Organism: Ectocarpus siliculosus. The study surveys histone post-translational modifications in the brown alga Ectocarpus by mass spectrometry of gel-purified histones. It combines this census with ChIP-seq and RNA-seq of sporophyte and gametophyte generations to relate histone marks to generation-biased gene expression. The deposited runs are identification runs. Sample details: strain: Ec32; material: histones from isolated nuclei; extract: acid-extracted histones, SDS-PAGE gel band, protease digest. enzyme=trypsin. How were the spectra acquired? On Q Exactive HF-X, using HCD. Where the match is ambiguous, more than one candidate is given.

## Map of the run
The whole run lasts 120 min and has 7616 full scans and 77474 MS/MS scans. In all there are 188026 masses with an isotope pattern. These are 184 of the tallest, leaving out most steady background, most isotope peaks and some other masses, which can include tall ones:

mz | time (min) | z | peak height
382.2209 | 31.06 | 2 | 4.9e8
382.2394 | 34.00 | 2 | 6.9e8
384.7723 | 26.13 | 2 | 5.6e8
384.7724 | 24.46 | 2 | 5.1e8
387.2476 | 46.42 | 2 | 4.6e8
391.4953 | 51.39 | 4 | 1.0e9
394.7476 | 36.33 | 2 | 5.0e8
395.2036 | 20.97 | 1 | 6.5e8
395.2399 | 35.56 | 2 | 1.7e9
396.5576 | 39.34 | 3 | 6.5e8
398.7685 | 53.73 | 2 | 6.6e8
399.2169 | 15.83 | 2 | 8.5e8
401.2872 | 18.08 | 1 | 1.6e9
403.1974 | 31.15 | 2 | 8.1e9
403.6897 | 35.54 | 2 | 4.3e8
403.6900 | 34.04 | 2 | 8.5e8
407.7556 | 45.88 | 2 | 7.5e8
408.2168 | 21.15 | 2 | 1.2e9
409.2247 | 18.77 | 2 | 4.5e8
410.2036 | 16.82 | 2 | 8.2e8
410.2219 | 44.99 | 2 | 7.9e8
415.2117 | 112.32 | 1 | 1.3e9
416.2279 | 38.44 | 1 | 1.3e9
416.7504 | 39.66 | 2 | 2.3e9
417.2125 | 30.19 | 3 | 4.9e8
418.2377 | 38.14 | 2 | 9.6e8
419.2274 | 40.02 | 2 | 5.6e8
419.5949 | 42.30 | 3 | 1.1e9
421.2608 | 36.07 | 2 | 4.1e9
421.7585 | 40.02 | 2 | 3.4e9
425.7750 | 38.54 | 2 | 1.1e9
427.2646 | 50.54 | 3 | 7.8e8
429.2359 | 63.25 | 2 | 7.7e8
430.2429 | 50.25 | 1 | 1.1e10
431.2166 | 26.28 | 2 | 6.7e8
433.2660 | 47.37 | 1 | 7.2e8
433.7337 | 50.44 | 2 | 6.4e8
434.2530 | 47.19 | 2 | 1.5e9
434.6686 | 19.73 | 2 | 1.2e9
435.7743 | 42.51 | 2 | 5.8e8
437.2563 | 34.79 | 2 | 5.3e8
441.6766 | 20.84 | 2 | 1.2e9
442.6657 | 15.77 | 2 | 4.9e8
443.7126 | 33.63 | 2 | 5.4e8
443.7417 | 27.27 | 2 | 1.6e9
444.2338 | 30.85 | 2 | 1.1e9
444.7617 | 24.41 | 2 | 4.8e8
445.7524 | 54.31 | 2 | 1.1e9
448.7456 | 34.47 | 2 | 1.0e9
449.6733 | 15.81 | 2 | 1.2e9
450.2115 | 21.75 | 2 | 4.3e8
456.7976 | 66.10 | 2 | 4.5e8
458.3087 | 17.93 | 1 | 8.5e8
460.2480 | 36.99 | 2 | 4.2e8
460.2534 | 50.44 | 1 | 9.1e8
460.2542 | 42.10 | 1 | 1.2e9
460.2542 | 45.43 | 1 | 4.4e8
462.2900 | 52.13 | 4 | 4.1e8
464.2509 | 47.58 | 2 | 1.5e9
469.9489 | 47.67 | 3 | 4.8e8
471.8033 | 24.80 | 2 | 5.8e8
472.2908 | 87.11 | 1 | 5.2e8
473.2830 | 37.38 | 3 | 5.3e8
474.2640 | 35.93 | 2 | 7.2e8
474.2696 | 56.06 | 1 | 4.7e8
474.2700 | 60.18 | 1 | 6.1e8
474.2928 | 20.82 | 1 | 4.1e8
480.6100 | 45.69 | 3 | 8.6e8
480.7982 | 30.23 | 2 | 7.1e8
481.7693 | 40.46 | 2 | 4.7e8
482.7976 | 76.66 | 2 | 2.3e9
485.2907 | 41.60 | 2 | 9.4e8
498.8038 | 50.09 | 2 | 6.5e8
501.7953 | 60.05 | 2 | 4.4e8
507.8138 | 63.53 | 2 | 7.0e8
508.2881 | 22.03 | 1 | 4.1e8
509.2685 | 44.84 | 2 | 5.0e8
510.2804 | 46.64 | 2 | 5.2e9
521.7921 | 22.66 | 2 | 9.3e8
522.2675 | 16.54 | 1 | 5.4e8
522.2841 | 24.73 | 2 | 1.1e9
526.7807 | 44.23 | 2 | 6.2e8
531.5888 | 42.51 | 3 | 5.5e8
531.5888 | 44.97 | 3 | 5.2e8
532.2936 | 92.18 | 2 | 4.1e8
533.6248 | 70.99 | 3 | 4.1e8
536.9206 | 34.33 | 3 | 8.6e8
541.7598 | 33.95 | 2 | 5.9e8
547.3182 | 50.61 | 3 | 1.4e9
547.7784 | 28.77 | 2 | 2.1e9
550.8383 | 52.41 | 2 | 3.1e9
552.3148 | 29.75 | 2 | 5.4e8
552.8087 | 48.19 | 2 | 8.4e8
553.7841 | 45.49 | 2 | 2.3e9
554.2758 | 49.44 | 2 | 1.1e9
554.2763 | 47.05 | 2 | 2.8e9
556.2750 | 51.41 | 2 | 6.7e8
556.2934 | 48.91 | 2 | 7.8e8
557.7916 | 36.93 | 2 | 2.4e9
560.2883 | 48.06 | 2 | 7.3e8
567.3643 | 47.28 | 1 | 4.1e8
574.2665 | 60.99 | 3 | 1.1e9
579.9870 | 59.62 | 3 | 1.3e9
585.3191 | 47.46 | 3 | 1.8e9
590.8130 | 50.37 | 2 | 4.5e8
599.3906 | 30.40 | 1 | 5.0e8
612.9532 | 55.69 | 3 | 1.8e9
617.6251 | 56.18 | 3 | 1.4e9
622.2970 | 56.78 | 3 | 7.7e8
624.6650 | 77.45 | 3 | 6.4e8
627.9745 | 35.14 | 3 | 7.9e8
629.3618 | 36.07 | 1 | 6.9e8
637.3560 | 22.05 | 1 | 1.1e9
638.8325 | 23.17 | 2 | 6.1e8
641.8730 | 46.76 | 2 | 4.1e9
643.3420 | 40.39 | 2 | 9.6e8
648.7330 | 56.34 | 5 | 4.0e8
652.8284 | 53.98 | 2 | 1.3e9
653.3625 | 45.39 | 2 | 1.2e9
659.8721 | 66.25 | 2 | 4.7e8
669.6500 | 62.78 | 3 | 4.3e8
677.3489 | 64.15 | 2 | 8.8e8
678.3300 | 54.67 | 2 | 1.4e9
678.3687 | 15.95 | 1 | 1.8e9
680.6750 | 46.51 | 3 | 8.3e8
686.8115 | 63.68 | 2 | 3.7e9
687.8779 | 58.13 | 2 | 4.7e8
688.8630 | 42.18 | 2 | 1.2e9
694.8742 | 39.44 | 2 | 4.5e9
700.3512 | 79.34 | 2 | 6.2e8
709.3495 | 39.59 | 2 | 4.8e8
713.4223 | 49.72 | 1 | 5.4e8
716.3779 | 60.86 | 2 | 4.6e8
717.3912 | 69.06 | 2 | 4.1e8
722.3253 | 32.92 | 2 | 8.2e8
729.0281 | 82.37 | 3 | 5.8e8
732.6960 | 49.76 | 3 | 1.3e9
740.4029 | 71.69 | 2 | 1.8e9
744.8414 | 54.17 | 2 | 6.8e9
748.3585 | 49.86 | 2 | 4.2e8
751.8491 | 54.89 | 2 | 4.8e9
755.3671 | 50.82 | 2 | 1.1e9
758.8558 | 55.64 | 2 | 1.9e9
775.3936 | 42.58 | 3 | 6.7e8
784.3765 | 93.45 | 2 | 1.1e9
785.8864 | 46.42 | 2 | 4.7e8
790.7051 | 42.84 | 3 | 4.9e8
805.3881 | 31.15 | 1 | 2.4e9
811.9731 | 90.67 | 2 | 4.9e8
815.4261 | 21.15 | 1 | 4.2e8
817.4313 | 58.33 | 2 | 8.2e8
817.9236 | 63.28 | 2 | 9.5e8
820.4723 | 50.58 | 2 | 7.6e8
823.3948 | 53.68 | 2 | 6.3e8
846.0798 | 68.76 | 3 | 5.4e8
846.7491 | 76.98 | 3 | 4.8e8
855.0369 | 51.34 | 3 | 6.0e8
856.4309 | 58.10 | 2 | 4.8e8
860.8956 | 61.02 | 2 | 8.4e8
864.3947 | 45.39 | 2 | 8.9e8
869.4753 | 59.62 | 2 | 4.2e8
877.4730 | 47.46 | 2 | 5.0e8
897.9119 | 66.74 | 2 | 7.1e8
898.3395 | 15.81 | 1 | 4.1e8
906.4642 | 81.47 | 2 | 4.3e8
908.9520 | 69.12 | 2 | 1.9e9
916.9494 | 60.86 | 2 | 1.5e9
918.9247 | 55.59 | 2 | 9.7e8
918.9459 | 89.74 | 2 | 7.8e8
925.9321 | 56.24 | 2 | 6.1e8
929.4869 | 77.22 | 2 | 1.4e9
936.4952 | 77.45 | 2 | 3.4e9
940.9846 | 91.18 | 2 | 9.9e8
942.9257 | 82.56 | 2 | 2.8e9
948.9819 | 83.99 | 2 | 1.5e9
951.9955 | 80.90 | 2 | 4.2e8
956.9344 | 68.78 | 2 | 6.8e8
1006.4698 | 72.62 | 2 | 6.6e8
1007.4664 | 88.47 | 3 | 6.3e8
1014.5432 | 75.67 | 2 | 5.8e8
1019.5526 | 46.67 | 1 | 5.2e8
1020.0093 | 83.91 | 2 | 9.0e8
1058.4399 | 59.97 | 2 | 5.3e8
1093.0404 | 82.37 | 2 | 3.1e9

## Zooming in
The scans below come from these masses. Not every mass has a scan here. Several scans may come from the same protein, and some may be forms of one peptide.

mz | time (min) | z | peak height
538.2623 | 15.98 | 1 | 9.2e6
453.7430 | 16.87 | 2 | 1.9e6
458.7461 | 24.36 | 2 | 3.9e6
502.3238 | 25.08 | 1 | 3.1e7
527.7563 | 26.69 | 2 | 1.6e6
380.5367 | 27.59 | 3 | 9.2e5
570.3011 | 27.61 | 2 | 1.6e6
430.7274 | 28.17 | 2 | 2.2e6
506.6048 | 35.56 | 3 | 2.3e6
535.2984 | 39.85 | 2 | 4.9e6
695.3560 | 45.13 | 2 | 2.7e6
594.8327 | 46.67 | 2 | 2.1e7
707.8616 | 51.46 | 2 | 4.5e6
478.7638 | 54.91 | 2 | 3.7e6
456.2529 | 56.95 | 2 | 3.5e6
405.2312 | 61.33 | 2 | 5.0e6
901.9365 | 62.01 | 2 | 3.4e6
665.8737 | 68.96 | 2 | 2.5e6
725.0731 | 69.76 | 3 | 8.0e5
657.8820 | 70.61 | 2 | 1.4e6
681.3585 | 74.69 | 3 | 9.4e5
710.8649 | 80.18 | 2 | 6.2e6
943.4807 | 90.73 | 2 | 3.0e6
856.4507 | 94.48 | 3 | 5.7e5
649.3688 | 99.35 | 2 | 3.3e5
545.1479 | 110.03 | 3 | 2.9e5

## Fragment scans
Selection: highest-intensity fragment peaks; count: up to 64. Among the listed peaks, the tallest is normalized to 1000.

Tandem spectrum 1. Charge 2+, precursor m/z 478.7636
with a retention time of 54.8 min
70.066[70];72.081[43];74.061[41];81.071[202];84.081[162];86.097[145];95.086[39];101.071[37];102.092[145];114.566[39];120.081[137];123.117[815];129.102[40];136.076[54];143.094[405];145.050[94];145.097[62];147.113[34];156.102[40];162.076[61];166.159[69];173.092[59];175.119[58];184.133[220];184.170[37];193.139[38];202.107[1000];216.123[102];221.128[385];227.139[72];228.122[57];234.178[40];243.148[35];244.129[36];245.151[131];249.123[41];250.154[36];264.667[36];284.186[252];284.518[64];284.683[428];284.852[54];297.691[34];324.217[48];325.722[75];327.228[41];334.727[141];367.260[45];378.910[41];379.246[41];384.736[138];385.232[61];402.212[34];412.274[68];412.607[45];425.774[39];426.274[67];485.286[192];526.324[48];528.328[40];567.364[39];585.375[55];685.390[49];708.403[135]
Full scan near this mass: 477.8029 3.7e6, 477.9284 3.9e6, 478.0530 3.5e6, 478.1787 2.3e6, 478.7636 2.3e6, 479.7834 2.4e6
Peptide matches:
  TFGSLYIR: probable, 85%
Protein: Heat shock protein 40 (Hsp, D7G5P1)
Fragment matches:
a2+ 221.128
immonium L/I 86.097
immonium F 120.081
y6+ 708.403
y1+ 175.119
immonium Y 136.076
a1+ 74.061
b2+ 249.123

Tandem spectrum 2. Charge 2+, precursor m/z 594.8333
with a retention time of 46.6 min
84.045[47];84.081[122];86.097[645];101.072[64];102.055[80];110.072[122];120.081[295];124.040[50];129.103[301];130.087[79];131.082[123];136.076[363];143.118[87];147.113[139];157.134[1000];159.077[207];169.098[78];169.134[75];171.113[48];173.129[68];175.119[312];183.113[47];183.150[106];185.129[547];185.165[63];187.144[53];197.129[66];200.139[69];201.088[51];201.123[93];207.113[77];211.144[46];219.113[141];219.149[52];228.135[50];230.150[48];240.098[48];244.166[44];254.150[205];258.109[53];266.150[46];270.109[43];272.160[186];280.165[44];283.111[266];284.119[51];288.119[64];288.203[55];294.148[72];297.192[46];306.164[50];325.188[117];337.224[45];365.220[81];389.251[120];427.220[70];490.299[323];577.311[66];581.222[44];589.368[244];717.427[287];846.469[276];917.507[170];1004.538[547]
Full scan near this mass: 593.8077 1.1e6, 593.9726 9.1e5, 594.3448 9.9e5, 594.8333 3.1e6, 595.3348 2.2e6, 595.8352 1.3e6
Peptide matches:
  ALSAEQVTTLR: secure, 99%
Protein: Heat shock protein 40 (Hsp, D7G5P1)
Fragment matches:
a2+ 157.134
immonium L/I 86.097
b2+ 185.129
y9+ 1004.538
y4+ 490.299
y1+ 175.119
y6+ 717.427
y7+ 846.469
y5+ 589.368
internal SA 159.077
b3-H2O+ 254.150
b3+ 272.160
y8+ 917.507
internal SA-CO 131.082
y3+ 389.251
b4-H2O+ 325.188
internal LS 201.123
immonium E 102.055
internal QV-CO 200.139
internal LS-CO 173.129
internal SAE 288.119
immonium Q 101.072
y2+ 288.203
internal EQ 258.109
internal AE 201.088
internal QV 228.135
internal EQ-H2O 240.098
internal LS-H2O 183.113
immonium E-H2O 84.045
a3+ 244.166
internal SAE-H2O 270.109

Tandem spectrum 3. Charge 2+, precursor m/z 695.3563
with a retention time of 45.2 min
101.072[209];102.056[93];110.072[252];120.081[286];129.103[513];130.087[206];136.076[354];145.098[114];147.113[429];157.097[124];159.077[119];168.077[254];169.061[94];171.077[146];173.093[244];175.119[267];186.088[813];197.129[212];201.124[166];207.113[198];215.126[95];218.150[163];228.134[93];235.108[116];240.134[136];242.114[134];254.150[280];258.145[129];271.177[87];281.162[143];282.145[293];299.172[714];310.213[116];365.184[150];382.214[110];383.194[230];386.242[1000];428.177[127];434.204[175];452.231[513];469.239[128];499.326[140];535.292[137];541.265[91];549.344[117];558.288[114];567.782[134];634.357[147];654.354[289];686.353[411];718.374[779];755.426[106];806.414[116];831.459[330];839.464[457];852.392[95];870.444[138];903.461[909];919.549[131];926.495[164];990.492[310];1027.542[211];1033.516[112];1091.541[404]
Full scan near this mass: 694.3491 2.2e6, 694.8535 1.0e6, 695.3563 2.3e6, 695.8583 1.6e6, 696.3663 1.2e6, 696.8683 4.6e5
Peptide matches:
  QGITSPGDVM(+15.99)QLK: secure, 99%
Protein: Heat shock protein 40 (Hsp, D7G5P1)
Fragment matches:
y8+ 903.461
b2+ 186.088
b3+ 299.172
y8++ 452.231
y1-H2O+ 129.103
y8-CH4SO+ 839.464
y1+ 147.113
parent-H2O++ 686.353
y10+ 1091.541
y9+ 990.492
b3-NH3+ 282.145
b2-H2O+ 168.077
b4-NH3+ 383.194
y10-CH4SO+ 1027.542
a1+ 101.072
y1-NH3+ 130.087
y9-CH4SO+ 926.495
y5+ 634.357
b3-H2O+ 281.162
y4+ 535.292
internal SPG 242.114
b5-H2O+ 469.239
y7+ 806.414
b2-NH3+ 169.061
a3+ 271.177

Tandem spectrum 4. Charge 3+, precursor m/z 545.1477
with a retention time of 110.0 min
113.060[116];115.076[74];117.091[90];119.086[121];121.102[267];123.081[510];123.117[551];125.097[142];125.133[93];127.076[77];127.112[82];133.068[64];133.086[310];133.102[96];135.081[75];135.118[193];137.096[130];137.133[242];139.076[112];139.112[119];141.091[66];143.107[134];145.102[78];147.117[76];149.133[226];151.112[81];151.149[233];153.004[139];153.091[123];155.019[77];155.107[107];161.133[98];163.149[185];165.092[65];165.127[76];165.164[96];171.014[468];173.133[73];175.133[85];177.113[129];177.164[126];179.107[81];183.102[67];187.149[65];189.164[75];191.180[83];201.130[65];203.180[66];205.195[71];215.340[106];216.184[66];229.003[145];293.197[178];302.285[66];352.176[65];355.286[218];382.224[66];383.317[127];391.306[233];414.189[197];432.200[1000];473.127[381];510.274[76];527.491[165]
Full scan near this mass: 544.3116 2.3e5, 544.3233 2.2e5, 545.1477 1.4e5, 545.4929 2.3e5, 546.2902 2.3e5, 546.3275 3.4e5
Peptide matches: none found

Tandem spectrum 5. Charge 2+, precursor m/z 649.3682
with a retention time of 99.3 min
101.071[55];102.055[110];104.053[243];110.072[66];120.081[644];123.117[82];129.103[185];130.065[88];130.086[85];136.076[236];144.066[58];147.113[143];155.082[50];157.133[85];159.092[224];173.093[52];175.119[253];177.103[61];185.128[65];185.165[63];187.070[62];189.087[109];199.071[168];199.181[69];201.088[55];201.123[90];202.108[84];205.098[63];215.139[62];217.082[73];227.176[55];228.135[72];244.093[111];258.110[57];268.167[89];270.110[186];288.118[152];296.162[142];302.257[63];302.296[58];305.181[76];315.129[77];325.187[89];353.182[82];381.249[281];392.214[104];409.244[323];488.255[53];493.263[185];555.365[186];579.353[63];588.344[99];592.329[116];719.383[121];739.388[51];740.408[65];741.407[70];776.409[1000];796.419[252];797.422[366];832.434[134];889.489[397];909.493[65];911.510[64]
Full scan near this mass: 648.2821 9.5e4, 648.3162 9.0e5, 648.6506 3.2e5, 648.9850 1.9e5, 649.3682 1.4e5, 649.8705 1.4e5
Peptide matches:
  (-17.03)-QALLLGMTNVVR: secure, 99%
Protein: VPS37 C-terminal domain-containing protein (Esi_0125_0048, D7FJ10)
Fragment matches:
y7+ 776.409
y8+ 889.489
b4+ 409.244
a4+ 381.249
y1+ 175.119
immonium M 104.053
b3+ 296.162
y6+ 719.383
b4-NH3+ 392.214
y5+ 588.344
a3+ 268.167
b6+ 579.353
immonium Q 101.071
a2+ 155.082

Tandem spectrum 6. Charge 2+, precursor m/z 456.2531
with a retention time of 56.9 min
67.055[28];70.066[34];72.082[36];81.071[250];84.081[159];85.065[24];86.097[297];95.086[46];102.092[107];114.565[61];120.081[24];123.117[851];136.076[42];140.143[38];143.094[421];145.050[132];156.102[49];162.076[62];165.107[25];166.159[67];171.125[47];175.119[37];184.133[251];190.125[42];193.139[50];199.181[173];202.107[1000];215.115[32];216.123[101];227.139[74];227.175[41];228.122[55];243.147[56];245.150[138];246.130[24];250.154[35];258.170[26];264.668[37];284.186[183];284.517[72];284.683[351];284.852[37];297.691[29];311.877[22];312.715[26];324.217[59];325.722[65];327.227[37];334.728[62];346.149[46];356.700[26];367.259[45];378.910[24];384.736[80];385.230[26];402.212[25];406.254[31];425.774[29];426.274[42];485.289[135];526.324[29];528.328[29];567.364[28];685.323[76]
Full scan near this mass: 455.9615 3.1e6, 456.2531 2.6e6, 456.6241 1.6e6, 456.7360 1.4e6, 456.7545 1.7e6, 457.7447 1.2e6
Peptide matches:
  LLAEYFR: uncertain, 55%
Protein: Protein ENHANCED DISEASE RESISTANCE 2 C-terminal domain-containing protein (Esi_0167_0025, D8LGE8), if the peptide is right
Fragment matches:
immonium L/I 86.097
a2+ 199.181
y5+ 685.323
immonium Y 136.076
b2+ 227.175
y1+ 175.119
immonium F 120.081

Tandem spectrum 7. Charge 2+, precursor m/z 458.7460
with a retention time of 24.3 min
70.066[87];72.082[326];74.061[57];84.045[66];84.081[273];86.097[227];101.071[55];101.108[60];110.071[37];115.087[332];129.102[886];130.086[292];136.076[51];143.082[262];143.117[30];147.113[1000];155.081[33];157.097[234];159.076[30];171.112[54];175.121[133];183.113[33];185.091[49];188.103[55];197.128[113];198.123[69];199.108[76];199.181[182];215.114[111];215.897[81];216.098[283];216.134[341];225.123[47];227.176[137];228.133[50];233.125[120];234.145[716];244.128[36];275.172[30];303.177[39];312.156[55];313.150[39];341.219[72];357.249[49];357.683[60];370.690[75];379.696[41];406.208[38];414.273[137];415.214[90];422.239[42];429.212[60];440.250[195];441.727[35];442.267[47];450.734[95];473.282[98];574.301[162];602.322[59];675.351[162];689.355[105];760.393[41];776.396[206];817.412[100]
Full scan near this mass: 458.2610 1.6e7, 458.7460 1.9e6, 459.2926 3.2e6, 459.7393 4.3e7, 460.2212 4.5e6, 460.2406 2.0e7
Peptide matches:
  VGASEGLQR: secure, 99%
Protein: Protein phosphatase 2A regulatory subunit (Esi_0029_0111, D7FVD3)
Fragment matches:
a2+ 129.102
immonium V 72.082
internal GAS 216.098
b2+ 157.097
immonium L/I 86.097
y1+ 175.121
y6+ 689.355
y8+ 817.412
y4+ 473.282
immonium E-H2O 84.045
y5+ 602.322
immonium Q 101.071
b3+ 228.133
y7+ 760.393
y2+ 303.177

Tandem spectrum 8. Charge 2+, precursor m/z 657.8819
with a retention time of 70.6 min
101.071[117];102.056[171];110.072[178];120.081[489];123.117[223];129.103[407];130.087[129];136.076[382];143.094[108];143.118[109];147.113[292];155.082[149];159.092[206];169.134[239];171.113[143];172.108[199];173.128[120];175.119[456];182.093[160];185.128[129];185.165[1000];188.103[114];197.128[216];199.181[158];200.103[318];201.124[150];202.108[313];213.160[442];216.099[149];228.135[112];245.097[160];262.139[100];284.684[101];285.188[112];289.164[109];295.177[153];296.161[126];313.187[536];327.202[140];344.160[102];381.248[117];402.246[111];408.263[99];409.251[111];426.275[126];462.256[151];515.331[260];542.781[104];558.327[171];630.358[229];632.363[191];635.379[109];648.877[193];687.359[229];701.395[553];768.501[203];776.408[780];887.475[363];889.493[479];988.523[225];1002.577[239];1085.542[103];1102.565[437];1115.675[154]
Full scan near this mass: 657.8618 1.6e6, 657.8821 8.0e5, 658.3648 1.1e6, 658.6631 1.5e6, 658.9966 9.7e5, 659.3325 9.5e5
Relative to scan 5, this peptide measures about 17.03 Da heavier. Shared peaks include scan 5's y1+, y7+ and y8+. Moved by the same mass: that scan's b3+ to 313.187, b4+ to 426.275.
Peptide matches:
  QALLLGMTNVVR: probable, 90%
Protein: VPS37 C-terminal domain-containing protein (Esi_0125_0048, D7FJ10)
Fragment matches:
y7+ 776.408
b3+ 313.187
y8+ 889.493
y1+ 175.119
b2+ 200.103
y9+ 1002.577
a2+ 172.108
parent-H2O++ 648.877
b2-H2O+ 182.093
b3-H2O+ 295.177
b3-NH3+ 296.161
b4+ 426.275
a1+ 101.071
b4-H2O+ 408.263
Further peaks fit a co-eluting peptide: VINTWADIINR, charge 2, m/z 657.86; its peaks: b2+ 213.160, y2+ 289.164, b3+ 327.202, y3+ 402.246, y4+ 515.331, y5+ 630.358, y6+ 701.395, y7+ 887.475, y8+ 988.523, y9+ 1102.565

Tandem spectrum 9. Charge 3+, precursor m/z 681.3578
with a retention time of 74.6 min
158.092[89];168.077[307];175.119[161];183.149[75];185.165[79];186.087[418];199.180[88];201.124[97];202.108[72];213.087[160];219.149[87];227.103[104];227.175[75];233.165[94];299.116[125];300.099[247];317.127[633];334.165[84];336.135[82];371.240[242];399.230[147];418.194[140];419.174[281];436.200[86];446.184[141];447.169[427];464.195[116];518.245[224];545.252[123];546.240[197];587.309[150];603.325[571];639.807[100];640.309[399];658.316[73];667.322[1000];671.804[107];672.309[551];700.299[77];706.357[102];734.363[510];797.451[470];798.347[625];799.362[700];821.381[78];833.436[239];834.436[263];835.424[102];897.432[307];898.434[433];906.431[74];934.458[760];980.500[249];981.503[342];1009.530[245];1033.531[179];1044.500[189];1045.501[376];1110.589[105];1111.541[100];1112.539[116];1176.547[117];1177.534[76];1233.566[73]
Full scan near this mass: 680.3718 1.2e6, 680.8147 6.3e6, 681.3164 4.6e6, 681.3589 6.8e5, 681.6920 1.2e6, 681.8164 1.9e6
Peptide matches:
  RDFVSTLDVPDPITDPVR: probable, 90%
Protein: RING-type domain-containing protein (Esi_0342_0012, D7FYD8)
Fragment matches:
b8+ 934.458
y7+ 797.451
y9+ 1009.530
y3+ 371.240
b9+ 1033.531
y1+ 175.119
y5+ 587.309
y7++ 399.230
b6+ 706.357
y1-NH3+ 158.092
Further peaks fit a co-eluting peptide: QGMFVMPFM(+15.99)TR, charge 2, m/z 680.81; its peaks: b2+ 186.087, b3+ 317.127, b4+ 464.195, y5+ 667.322, y7+ 897.432, y8+ 1044.500

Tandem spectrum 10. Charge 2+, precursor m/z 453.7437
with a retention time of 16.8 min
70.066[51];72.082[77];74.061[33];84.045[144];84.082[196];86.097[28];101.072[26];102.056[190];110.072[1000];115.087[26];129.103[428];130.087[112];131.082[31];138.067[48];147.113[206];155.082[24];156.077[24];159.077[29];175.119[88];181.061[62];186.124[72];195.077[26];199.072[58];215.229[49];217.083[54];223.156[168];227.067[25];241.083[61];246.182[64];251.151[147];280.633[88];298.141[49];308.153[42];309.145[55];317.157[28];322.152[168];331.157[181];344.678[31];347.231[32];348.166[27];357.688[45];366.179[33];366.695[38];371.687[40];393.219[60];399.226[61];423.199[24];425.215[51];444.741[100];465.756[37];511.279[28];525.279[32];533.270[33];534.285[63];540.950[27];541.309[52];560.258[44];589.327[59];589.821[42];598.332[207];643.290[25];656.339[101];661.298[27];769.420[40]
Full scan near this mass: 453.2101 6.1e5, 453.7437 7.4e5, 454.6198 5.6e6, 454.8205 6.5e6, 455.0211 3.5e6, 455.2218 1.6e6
Peptide matches:
  HLDGHTVK: secure, 99%
Protein: Heat shock protein 40 (Hsp, D7G5P1)
Fragment matches:
immonium H 110.072
y1-H2O+ 129.103
y1+ 147.113
immonium K-NH3 84.082
b6++ 331.157
a2+ 223.156
b6-H2O++ 322.152
b2+ 251.151
y1-NH3+ 130.087
y6+ 656.339
parent-H2O++ 444.741
b5++ 280.633
immonium V 72.082
y2+ 246.182
y5+ 541.309
b5+ 560.258
b7-H2O++ 371.687
y7+ 769.420
b3+ 366.179
immonium T 74.061
y3+ 347.231
immonium L/I 86.097
b3-H2O+ 348.166
b6-H2O+ 643.290
b4+ 423.199

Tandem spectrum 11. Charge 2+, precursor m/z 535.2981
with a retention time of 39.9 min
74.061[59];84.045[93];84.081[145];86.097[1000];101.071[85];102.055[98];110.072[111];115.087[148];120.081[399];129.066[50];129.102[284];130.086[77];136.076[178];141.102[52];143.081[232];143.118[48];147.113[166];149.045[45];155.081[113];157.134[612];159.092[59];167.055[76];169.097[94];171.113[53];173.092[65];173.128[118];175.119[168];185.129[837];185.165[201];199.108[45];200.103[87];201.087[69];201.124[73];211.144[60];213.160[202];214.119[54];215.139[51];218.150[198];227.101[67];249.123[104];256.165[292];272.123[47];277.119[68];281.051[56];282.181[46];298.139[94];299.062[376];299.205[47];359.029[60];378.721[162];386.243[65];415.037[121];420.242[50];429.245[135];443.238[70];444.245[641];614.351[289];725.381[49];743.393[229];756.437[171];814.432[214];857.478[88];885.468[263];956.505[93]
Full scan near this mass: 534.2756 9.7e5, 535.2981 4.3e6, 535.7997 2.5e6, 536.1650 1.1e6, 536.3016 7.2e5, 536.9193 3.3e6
Peptide matches:
  LAAAEGLPEAK: secure, 99%
Protein: Protein ENHANCED DISEASE RESISTANCE 2 C-terminal domain-containing protein (Esi_0167_0025, D8LGE8)
Fragment matches:
immonium L/I 86.097
b2+ 185.129
y4+ 444.245
a2+ 157.134
b3+ 256.165
y6+ 614.351
y1-H2O+ 129.102
y9+ 885.468
internal AA 143.081
y7+ 743.393
y8+ 814.432
y2+ 218.150
y1+ 147.113
internal AA-CO 115.087
immonium K-NH3 84.081
immonium E 102.055
internal PEA 298.139
immonium E-H2O 84.045
y10+ 956.505
y1-NH3+ 130.086
y2-NH3+ 201.124
y9++ 443.238
internal AE 201.087
internal PE 227.101
internal AE-CO 173.092
internal LP 211.144
internal AAA 214.119
internal GL 171.113
y7-H2O+ 725.381
internal GL-CO 143.118
internal AAE 272.123
internal PE-CO 199.108

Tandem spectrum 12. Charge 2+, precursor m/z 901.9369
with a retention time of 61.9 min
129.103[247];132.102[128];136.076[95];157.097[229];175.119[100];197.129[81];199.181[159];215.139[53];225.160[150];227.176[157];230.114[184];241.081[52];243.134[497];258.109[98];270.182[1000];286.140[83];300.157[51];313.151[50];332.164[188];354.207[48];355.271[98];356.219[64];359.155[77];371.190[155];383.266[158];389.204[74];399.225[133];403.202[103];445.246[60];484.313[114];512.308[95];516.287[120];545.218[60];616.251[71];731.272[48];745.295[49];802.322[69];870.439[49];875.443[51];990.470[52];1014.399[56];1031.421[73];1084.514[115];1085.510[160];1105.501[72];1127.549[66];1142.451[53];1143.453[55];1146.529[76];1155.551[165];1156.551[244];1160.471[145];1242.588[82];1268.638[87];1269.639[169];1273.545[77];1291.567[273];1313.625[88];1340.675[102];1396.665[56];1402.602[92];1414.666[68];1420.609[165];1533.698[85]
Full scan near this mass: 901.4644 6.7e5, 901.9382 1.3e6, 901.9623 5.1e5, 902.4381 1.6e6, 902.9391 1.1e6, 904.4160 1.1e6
Peptide matches:
  GVLLEGEDDKADATQEL: secure, 99%
Protein: Heat shock protein 40 (Hsp, D7G5P1)
Fragment matches:
b3+ 270.182
y2-H2O+ 243.134
y12+ 1291.567
a2+ 129.103
b2+ 157.097
internal TQ 230.114
y13+ 1420.609
internal LL-CO 199.181
b4+ 383.266
internal LL 227.176
y3-H2O+ 371.190
y1+ 132.102
a5+ 484.313
a4+ 355.271
internal QE 258.109
b5+ 512.308
y13-H2O+ 1402.602
b13+ 1313.625
y14+ 1533.698
b12+ 1242.588
y12-H2O+ 1273.545
internal DDK 359.155
y3+ 389.204
y10+ 1105.501
b14+ 1414.666
b11+ 1127.549
internal LLE 356.219
b14-H2O+ 1396.665
y9+ 990.470
y8+ 875.443
internal LEG 300.157

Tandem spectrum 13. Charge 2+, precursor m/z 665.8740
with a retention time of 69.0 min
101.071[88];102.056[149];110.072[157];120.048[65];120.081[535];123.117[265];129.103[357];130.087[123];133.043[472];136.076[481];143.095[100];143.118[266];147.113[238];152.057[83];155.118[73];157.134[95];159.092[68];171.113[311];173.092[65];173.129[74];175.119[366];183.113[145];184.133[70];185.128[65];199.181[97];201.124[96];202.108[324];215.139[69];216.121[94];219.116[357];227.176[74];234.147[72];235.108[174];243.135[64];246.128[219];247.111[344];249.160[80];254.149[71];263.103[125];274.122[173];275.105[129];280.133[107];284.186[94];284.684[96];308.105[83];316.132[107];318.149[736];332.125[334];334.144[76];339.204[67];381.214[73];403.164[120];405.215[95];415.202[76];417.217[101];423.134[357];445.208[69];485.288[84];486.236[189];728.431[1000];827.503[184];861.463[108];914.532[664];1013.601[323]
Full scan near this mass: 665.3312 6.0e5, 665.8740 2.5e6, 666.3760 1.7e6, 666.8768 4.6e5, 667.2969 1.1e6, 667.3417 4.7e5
Peptide matches:
  AVM(+15.99)VSVPLLTER: secure, 99%
Protein: Protein phosphatase 2A regulatory subunit (Esi_0029_0111, D7FVD3)
Fragment matches:
y6+ 728.431
b3+ 318.149
y8+ 914.532
y1+ 175.119
y9+ 1013.601
b2+ 171.113
a2+ 143.118
b5-H2O+ 486.236
y7+ 827.503
immonium E 102.056
internal M(+15.99)VS-H2O 316.132
b4+ 417.217
y3+ 405.215
internal M(+15.99)VS 334.144
b3-CH4SO+ 254.149

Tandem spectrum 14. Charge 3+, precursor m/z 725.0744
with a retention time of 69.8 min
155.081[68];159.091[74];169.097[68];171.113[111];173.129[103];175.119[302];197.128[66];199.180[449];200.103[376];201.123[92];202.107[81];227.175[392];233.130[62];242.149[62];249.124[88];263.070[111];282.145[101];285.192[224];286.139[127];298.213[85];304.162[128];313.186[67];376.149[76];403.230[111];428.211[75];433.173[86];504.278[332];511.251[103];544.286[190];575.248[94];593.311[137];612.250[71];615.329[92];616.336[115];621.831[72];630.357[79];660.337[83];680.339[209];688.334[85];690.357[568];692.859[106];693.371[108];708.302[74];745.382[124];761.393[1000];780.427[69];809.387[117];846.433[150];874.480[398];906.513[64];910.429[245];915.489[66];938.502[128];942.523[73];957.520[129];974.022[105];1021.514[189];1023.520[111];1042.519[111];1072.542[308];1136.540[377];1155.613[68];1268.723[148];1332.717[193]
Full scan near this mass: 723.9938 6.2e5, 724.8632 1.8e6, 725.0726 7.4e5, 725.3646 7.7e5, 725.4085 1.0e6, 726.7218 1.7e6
Peptide matches:
  LIAPFNGKPVLITESGTLM(+15.99)R: probable, 90%
Protein: Protein ENHANCED DISEASE RESISTANCE 2 C-terminal domain-containing protein (Esi_0167_0025, D8LGE8)
Fragment matches:
a2+ 199.180
b2+ 227.175
y1+ 175.119
y8+ 910.429
y6+ 680.339
y12+ 1332.717
internal PFNGK 544.286
y8-CH4SO+ 846.433
y12-CH4SO+ 1268.723
y5+ 593.311
y17++ 938.502
y7-CH4SO+ 745.382
y7+ 809.387
y9+ 1023.520
y18++ 974.022
b3+ 298.213

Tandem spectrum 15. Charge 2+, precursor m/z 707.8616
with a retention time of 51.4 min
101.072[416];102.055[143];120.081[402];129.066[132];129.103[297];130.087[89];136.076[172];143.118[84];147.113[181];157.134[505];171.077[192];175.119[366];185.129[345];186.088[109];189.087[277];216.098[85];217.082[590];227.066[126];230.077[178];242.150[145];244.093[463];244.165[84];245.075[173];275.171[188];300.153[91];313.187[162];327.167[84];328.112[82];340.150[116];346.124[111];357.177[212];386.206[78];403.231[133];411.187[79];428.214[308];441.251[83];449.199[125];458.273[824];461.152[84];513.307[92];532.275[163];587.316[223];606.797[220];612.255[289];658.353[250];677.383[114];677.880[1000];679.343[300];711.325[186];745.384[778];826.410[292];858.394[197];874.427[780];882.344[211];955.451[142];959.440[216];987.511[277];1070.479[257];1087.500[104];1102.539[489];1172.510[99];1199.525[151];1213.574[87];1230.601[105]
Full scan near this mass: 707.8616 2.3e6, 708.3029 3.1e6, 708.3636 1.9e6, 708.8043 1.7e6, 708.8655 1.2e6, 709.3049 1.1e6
Peptide matches:
  ALQDLESAEPSVR: secure, 99%
Protein: Protein ENHANCED DISEASE RESISTANCE 2 C-terminal domain-containing protein (Esi_0167_0025, D8LGE8)
Fragment matches:
y4+ 458.273
y8+ 874.427
y7+ 745.384
a2+ 157.134
y10+ 1102.539
immonium Q 101.072
y1+ 175.119
b2+ 185.129
b4+ 428.214
y9+ 987.511
y6+ 658.353
y5+ 587.316
y11-H2O++ 606.797
internal LQD 357.177
b3+ 313.187
immonium E 102.055
y11+ 1230.601
y11-NH3+ 1213.574
y4-NH3+ 441.251
b4-NH3+ 411.187

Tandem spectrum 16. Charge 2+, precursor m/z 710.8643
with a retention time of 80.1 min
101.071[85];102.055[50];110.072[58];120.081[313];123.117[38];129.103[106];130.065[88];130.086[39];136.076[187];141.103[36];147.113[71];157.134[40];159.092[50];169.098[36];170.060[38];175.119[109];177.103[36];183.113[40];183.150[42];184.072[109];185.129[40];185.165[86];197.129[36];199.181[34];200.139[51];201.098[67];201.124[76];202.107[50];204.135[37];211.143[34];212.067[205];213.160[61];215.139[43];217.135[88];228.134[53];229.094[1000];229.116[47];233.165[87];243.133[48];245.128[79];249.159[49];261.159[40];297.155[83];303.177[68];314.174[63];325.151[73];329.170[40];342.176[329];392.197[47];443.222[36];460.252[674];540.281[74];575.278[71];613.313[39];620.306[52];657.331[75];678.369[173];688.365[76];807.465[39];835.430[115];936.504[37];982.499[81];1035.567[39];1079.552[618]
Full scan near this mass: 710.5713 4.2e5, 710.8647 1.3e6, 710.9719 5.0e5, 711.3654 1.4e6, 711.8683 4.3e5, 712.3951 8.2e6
Peptide matches:
  NNLPFFLDPSTR: secure, 99%
Protein: Uncharacterized protein (Esi_0230_0012, D7FSA6)
Fragment matches:
b2+ 229.094
y4+ 460.252
y9+ 1079.552
b3+ 342.176
immonium F 120.081
b2-NH3+ 212.067
y7+ 835.430
y1+ 175.119
internal PF-CO 217.135
internal FL-CO 233.165
y8+ 982.499
internal PF 245.128
y6+ 688.365
internal LD-CO 201.124
y9++ 540.281
b3-NH3+ 325.151
y5+ 575.278
a2+ 201.098
internal NL 228.134
internal PFFLD 620.306
internal NL-CO 200.139
internal LD 229.116
internal PFF 392.197
internal LP-CO 183.150
internal FL 261.159
y4-NH3+ 443.222
internal LP 211.143

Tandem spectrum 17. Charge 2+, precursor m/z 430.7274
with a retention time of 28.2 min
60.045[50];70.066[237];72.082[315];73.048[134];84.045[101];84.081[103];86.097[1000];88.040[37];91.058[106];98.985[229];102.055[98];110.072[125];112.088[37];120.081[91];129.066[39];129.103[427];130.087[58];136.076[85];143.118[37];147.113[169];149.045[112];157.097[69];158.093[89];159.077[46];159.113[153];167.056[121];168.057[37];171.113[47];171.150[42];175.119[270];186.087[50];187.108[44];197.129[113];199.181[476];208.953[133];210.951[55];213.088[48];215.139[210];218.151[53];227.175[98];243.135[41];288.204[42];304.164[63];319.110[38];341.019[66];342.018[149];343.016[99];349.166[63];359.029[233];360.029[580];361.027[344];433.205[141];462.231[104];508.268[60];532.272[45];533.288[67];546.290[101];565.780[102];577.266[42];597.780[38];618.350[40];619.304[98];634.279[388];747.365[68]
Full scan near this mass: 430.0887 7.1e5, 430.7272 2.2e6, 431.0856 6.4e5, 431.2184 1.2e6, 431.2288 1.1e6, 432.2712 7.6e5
Peptide matches:
  LLGDESAR: secure, 99%
Protein: VPS37 C-terminal domain-containing protein (Esi_0125_0048, D7FJ10)
Fragment matches:
immonium L/I 86.097
a2+ 199.181
y6+ 634.279
y1+ 175.119
y4+ 462.231
immonium E-H2O 84.045
b2+ 227.175
immonium E 102.055
y1-NH3+ 158.093
y7+ 747.365
immonium S 60.045
immonium R-NH3 112.088
immonium D 88.040

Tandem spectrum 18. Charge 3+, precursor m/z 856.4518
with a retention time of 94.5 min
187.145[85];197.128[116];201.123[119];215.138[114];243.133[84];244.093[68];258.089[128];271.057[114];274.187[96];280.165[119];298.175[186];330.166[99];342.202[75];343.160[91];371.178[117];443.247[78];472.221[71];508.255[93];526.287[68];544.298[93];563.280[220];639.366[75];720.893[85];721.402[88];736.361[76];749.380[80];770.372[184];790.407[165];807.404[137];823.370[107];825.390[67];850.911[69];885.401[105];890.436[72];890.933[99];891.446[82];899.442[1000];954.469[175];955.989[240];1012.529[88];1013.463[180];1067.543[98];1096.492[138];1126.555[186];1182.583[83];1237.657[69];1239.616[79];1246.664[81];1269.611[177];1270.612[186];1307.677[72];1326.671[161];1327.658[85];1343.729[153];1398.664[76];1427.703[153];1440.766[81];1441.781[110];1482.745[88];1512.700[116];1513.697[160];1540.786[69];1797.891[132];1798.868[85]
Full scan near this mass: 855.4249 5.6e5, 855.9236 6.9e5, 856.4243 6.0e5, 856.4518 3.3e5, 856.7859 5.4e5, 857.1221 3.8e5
Peptide matches:
  LTTVELLPC(+57.02)LTSLLQDHETEVR: secure, 99%
Protein: Protein phosphatase 2A regulatory subunit (Esi_0029_0111, D7FVD3)
Fragment matches:
y15++ 899.442
y16++ 955.989
y9+ 1126.555
b3-H2O+ 298.175
y6+ 770.372
y8+ 1013.463
y11+ 1326.671
y12+ 1427.703
y15+ 1797.891
internal PC(+57.02) 258.089
internal TV 201.123
b2-H2O+ 197.128
b2+ 215.138
b13+ 1441.781
y7+ 885.401
y15-NH3++ 890.933
internal TVE 330.166
y2+ 274.187
b5+ 544.298
y17++ 1012.529
a2+ 187.145
internal EL 243.133
y10+ 1239.616
internal TVEL 443.247
internal VEL 342.202
b6-H2O+ 639.366
y15-H2O++ 890.436
internal PC(+57.02)LT 472.221
y14++ 850.911
y13+ 1540.786
b5-H2O+ 526.287
internal QD 244.093

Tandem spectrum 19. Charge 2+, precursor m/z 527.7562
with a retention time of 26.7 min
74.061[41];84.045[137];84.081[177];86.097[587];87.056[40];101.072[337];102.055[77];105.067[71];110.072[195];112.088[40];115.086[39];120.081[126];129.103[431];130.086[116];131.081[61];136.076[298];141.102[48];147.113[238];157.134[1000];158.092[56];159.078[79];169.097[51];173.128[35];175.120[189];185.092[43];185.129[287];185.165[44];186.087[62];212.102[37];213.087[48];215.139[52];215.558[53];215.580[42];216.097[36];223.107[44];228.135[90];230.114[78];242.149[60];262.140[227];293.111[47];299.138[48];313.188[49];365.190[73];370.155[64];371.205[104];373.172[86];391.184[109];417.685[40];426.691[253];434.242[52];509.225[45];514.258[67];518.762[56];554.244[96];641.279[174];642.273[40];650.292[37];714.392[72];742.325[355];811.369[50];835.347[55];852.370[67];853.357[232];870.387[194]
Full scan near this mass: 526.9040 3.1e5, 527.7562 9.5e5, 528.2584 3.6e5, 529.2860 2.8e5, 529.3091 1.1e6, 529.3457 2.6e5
Peptide matches:
  ALQTSYEDK: secure, 99%
Protein: VPS37 C-terminal domain-containing protein (Esi_0125_0048, D7FJ10)
Fragment matches:
a2+ 157.134
immonium L/I 86.097
y1-H2O+ 129.103
y6+ 742.325
immonium Q 101.072
immonium Y 136.076
b2+ 185.129
y7-H2O++ 426.691
y1+ 147.113
y7-NH3+ 853.357
y2+ 262.140
y7+ 870.387
immonium K-NH3 84.081
y5+ 641.279
immonium E-H2O 84.045
y1-NH3+ 130.086
y3+ 391.184
y4+ 554.244
y3-H2O+ 373.172
internal QT 230.114
immonium E 102.055
y7-H2O+ 852.370
internal LQ 242.149
b3+ 313.188
internal YE 293.111
immonium T 74.061
internal QT-H2O 212.102

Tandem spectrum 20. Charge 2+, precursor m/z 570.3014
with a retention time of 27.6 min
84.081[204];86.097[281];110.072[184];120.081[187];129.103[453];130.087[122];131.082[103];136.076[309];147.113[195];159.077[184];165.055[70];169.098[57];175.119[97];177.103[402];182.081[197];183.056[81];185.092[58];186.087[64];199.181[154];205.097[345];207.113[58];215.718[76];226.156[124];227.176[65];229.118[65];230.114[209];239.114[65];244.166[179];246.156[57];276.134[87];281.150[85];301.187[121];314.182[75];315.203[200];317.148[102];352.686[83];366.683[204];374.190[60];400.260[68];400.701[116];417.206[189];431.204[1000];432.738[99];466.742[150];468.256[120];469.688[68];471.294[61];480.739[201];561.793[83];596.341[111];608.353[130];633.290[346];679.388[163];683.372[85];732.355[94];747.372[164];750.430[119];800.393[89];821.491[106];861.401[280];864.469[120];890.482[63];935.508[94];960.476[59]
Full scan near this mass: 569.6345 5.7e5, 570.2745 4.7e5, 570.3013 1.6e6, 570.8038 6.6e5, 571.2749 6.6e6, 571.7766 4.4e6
Peptide matches:
  GFANAAHAVGPK: secure, 99%
Protein: Protein phosphatase 2A regulatory subunit (Esi_0029_0111, D7FVD3)
Fragment matches:
y1-H2O+ 129.103
a2+ 177.103
b2+ 205.097
immonium K-NH3 84.081
y1+ 147.113
immonium F 120.081
immonium H 110.072
y2+ 244.166
y7+ 679.388
y6+ 608.353
y2-H2O+ 226.156
y1-NH3+ 130.087
y3+ 301.187
y9+ 864.469
y10++ 468.256
y8+ 750.430
y9++ 432.738
y10+ 935.508
b3+ 276.134
parent-NH3++ 561.793
y4+ 400.260
y5+ 471.294

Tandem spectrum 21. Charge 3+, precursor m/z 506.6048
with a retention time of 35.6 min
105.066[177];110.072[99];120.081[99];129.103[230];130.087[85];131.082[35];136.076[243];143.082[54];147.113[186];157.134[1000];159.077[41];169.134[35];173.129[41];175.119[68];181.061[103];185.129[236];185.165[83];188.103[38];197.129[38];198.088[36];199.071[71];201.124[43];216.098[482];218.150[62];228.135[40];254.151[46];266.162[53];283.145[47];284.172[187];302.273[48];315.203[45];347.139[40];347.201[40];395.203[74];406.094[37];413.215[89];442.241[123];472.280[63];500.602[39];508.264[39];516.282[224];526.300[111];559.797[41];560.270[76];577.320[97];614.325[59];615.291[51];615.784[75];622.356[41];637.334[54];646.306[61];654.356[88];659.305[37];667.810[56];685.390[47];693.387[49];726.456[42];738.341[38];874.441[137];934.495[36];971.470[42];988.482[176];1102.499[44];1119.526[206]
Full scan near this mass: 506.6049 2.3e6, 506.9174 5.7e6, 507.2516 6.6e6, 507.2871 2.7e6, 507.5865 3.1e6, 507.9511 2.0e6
Compared with scan 3, this peptide measures about 128.09 Da heavier. Shared peaks include that scan's y1+. Shifted by that mass, divided by the ion's charge: scan 3's y7+ to 934.495 (y8+ here), y8++ to 516.282 (y9++ here).
Peptide matches:
  QGITSPGDVM(+15.99)QLKK: favoured, 80%
Protein: Heat shock protein 40 (Hsp, D7G5P1), if the peptide is right
Fragment matches:
y1-H2O+ 129.103
y9++ 516.282
y1+ 147.113
y1-NH3+ 130.087
y10++ 559.797
parent-H2O+++ 500.602
b8-H2O+ 738.341
y8+ 934.495
Further peaks fit a co-eluting peptide: AISQMNGYQIEHK, charge 3, m/z 506.92; its peaks: b2+ 185.129, y2+ 284.172, y3+ 413.215, y4+ 526.300, y5+ 654.356, y7+ 874.441, y8+ 988.482, y9+ 1119.526

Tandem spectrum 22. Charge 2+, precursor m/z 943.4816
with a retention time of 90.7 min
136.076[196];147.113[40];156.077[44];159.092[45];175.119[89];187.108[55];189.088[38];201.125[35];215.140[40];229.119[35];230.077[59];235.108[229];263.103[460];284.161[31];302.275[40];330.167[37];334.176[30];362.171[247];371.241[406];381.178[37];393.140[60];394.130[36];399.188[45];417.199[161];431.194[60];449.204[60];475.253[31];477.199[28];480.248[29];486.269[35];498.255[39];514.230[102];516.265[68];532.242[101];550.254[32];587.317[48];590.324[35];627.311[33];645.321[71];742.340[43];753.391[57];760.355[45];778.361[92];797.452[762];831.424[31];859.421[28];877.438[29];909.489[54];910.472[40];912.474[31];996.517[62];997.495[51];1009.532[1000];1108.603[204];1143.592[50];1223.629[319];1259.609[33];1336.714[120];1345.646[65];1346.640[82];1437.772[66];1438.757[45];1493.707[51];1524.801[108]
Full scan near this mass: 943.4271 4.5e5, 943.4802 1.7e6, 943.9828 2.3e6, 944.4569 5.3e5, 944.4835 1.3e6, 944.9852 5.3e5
Against scan 9, the neutral mass is about 156.10 Da lighter. Recurring here: scan 9's y1+, y3+, y5+, y7+ and y9+. Shifted by that mass: that scan's b6+ to 550.254 (b5+ here), b8+ to 778.361 (b7+ here), b9+ to 877.438 (b8+ here).
Peptide matches:
  DFVSTLDVPDPITDPVR: secure, 99%
Protein: RING-type domain-containing protein (Esi_0342_0012, D7FYD8)
Fragment matches:
y9+ 1009.532
y7+ 797.452
b2+ 263.103
y3+ 371.241
y11+ 1223.629
b3+ 362.171
a2+ 235.108
y10+ 1108.603
internal STLD 417.199
y12+ 1336.714
y14+ 1524.801
b5-H2O+ 532.242
b7+ 778.361
y1+ 175.119
b6-H2O+ 645.321
y13+ 1437.772
b4+ 449.204
b4-H2O+ 431.194
internal VS 187.108
y5+ 587.317
b7-H2O+ 760.355
internal TL 215.140
internal ST 189.088
internal TLD 330.167
y4+ 486.269
internal LD 229.119
internal LD-CO 201.125
b5+ 550.254
y8+ 912.474
a3+ 334.176
b8+ 877.438
b8-H2O+ 859.421

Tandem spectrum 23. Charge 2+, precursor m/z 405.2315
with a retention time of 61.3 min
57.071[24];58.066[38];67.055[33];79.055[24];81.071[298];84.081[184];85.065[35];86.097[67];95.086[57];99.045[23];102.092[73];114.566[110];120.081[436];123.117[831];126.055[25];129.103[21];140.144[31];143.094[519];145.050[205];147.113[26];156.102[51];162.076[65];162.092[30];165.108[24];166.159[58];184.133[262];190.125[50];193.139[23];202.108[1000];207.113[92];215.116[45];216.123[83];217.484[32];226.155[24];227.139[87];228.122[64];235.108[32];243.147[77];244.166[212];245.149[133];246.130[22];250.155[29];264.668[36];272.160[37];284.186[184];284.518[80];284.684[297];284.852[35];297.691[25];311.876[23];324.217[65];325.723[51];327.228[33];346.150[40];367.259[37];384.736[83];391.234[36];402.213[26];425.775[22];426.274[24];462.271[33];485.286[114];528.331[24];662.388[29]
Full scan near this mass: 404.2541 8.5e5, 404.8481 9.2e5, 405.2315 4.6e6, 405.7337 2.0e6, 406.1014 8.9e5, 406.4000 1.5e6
Peptide matches:
  FSIAFPK: secure, 99%
Protein: Heat shock protein 40 (Hsp, D7G5P1)
Fragment matches:
immonium F 120.081
y2+ 244.166
immonium K-NH3 84.081
a2+ 207.113
y2-NH3+ 227.139
immonium L/I 86.097
y3+ 391.234
y4+ 462.271
b2+ 235.108
y6+ 662.388
y1+ 147.113
y2-H2O+ 226.155
y1-H2O+ 129.103

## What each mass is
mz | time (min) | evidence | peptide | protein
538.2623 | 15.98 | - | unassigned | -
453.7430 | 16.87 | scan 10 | HLDGHTVK | Hsp
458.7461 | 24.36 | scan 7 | VGASEGLQR | Protein phosphatase 2A regulatory subunit (D7FVD3)
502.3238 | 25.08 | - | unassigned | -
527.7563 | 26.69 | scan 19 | ALQTSYEDK | VPS37 C-terminal domain-containing protein (D7FJ10)
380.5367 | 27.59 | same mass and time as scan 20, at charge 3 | GFANAAHAVGPK | Protein phosphatase 2A regulatory subunit (D7FVD3)
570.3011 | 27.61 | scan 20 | GFANAAHAVGPK | Protein phosphatase 2A regulatory subunit (D7FVD3)
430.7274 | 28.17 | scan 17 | LLGDESAR | VPS37 C-terminal domain-containing protein (D7FJ10)
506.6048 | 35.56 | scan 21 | QGITSPGDVM(+15.99)QLKK (uncertain) | Hsp, if the peptide is right
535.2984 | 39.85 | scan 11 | LAAAEGLPEAK | Protein ENHANCED DISEASE RESISTANCE 2 C-terminal domain-containing protein (D8LGE8)
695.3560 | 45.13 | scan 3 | QGITSPGDVM(+15.99)QLK | Hsp
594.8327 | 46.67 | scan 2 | ALSAEQVTTLR | Hsp
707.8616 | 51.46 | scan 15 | ALQDLESAEPSVR | Protein ENHANCED DISEASE RESISTANCE 2 C-terminal domain-containing protein (D8LGE8)
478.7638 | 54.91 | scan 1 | TFGSLYIR | Hsp
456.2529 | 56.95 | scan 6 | LLAEYFR (uncertain) | Protein ENHANCED DISEASE RESISTANCE 2 C-terminal domain-containing protein (D8LGE8), if the peptide is right
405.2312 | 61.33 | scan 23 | FSIAFPK | Hsp
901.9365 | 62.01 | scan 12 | GVLLEGEDDKADATQEL | Hsp
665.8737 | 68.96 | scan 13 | AVM(+15.99)VSVPLLTER | Protein phosphatase 2A regulatory subunit (D7FVD3)
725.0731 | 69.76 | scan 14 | LIAPFNGKPVLITESGTLM(+15.99)R | Protein ENHANCED DISEASE RESISTANCE 2 C-terminal domain-containing protein (D8LGE8)
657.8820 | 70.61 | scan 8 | QALLLGMTNVVR | VPS37 C-terminal domain-containing protein (D7FJ10)
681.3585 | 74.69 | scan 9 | RDFVSTLDVPDPITDPVR | RING-type domain-containing protein (D7FYD8)
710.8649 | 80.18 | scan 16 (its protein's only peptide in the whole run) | NNLPFFLDPSTR | Uncharacterized protein (D7FSA6) (rests on one peptide)
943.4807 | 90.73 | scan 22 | DFVSTLDVPDPITDPVR | RING-type domain-containing protein (D7FYD8)
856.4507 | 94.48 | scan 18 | LTTVELLPC(+57.02)LTSLLQDHETEVR | Protein phosphatase 2A regulatory subunit (D7FVD3)
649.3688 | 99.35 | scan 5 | (-17.03)-QALLLGMTNVVR | VPS37 C-terminal domain-containing protein (D7FJ10)
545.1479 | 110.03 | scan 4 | unassigned | -

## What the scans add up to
- Scans 1, 2, 3, 10, 12 and 23: 6 peptides of Heat shock protein 40 (Hsp, D7G5P1). These scans cover residues 327-334, 338-350 and 363-405 of its 405 residues. Scan 21 may belong here too.
- Scans 5, 8, 17 and 19: 3 peptides of VPS37 C-terminal domain-containing protein (Esi_0125_0048, D7FJ10). These scans cover residues 231-250 and 292-300 of its 375 residues.
- Scans 7, 13, 18 and 20: 4 peptides of Protein phosphatase 2A regulatory subunit (Esi_0029_0111, D7FVD3). These scans cover residues 267-300, 417-428 and 455-463 of its 586 residues.
- Scans 9 and 22: 2 peptides of RING-type domain-containing protein (Esi_0342_0012, D7FYD8). These scans cover residues 73-90 of its 99 residues.
- Scans 11, 14 and 15: 3 peptides of Protein ENHANCED DISEASE RESISTANCE 2 C-terminal domain-containing protein (Esi_0167_0025, D8LGE8). These scans cover residues 76-86, 135-147 and 183-202 of its 314 residues. Scan 6 may belong here too.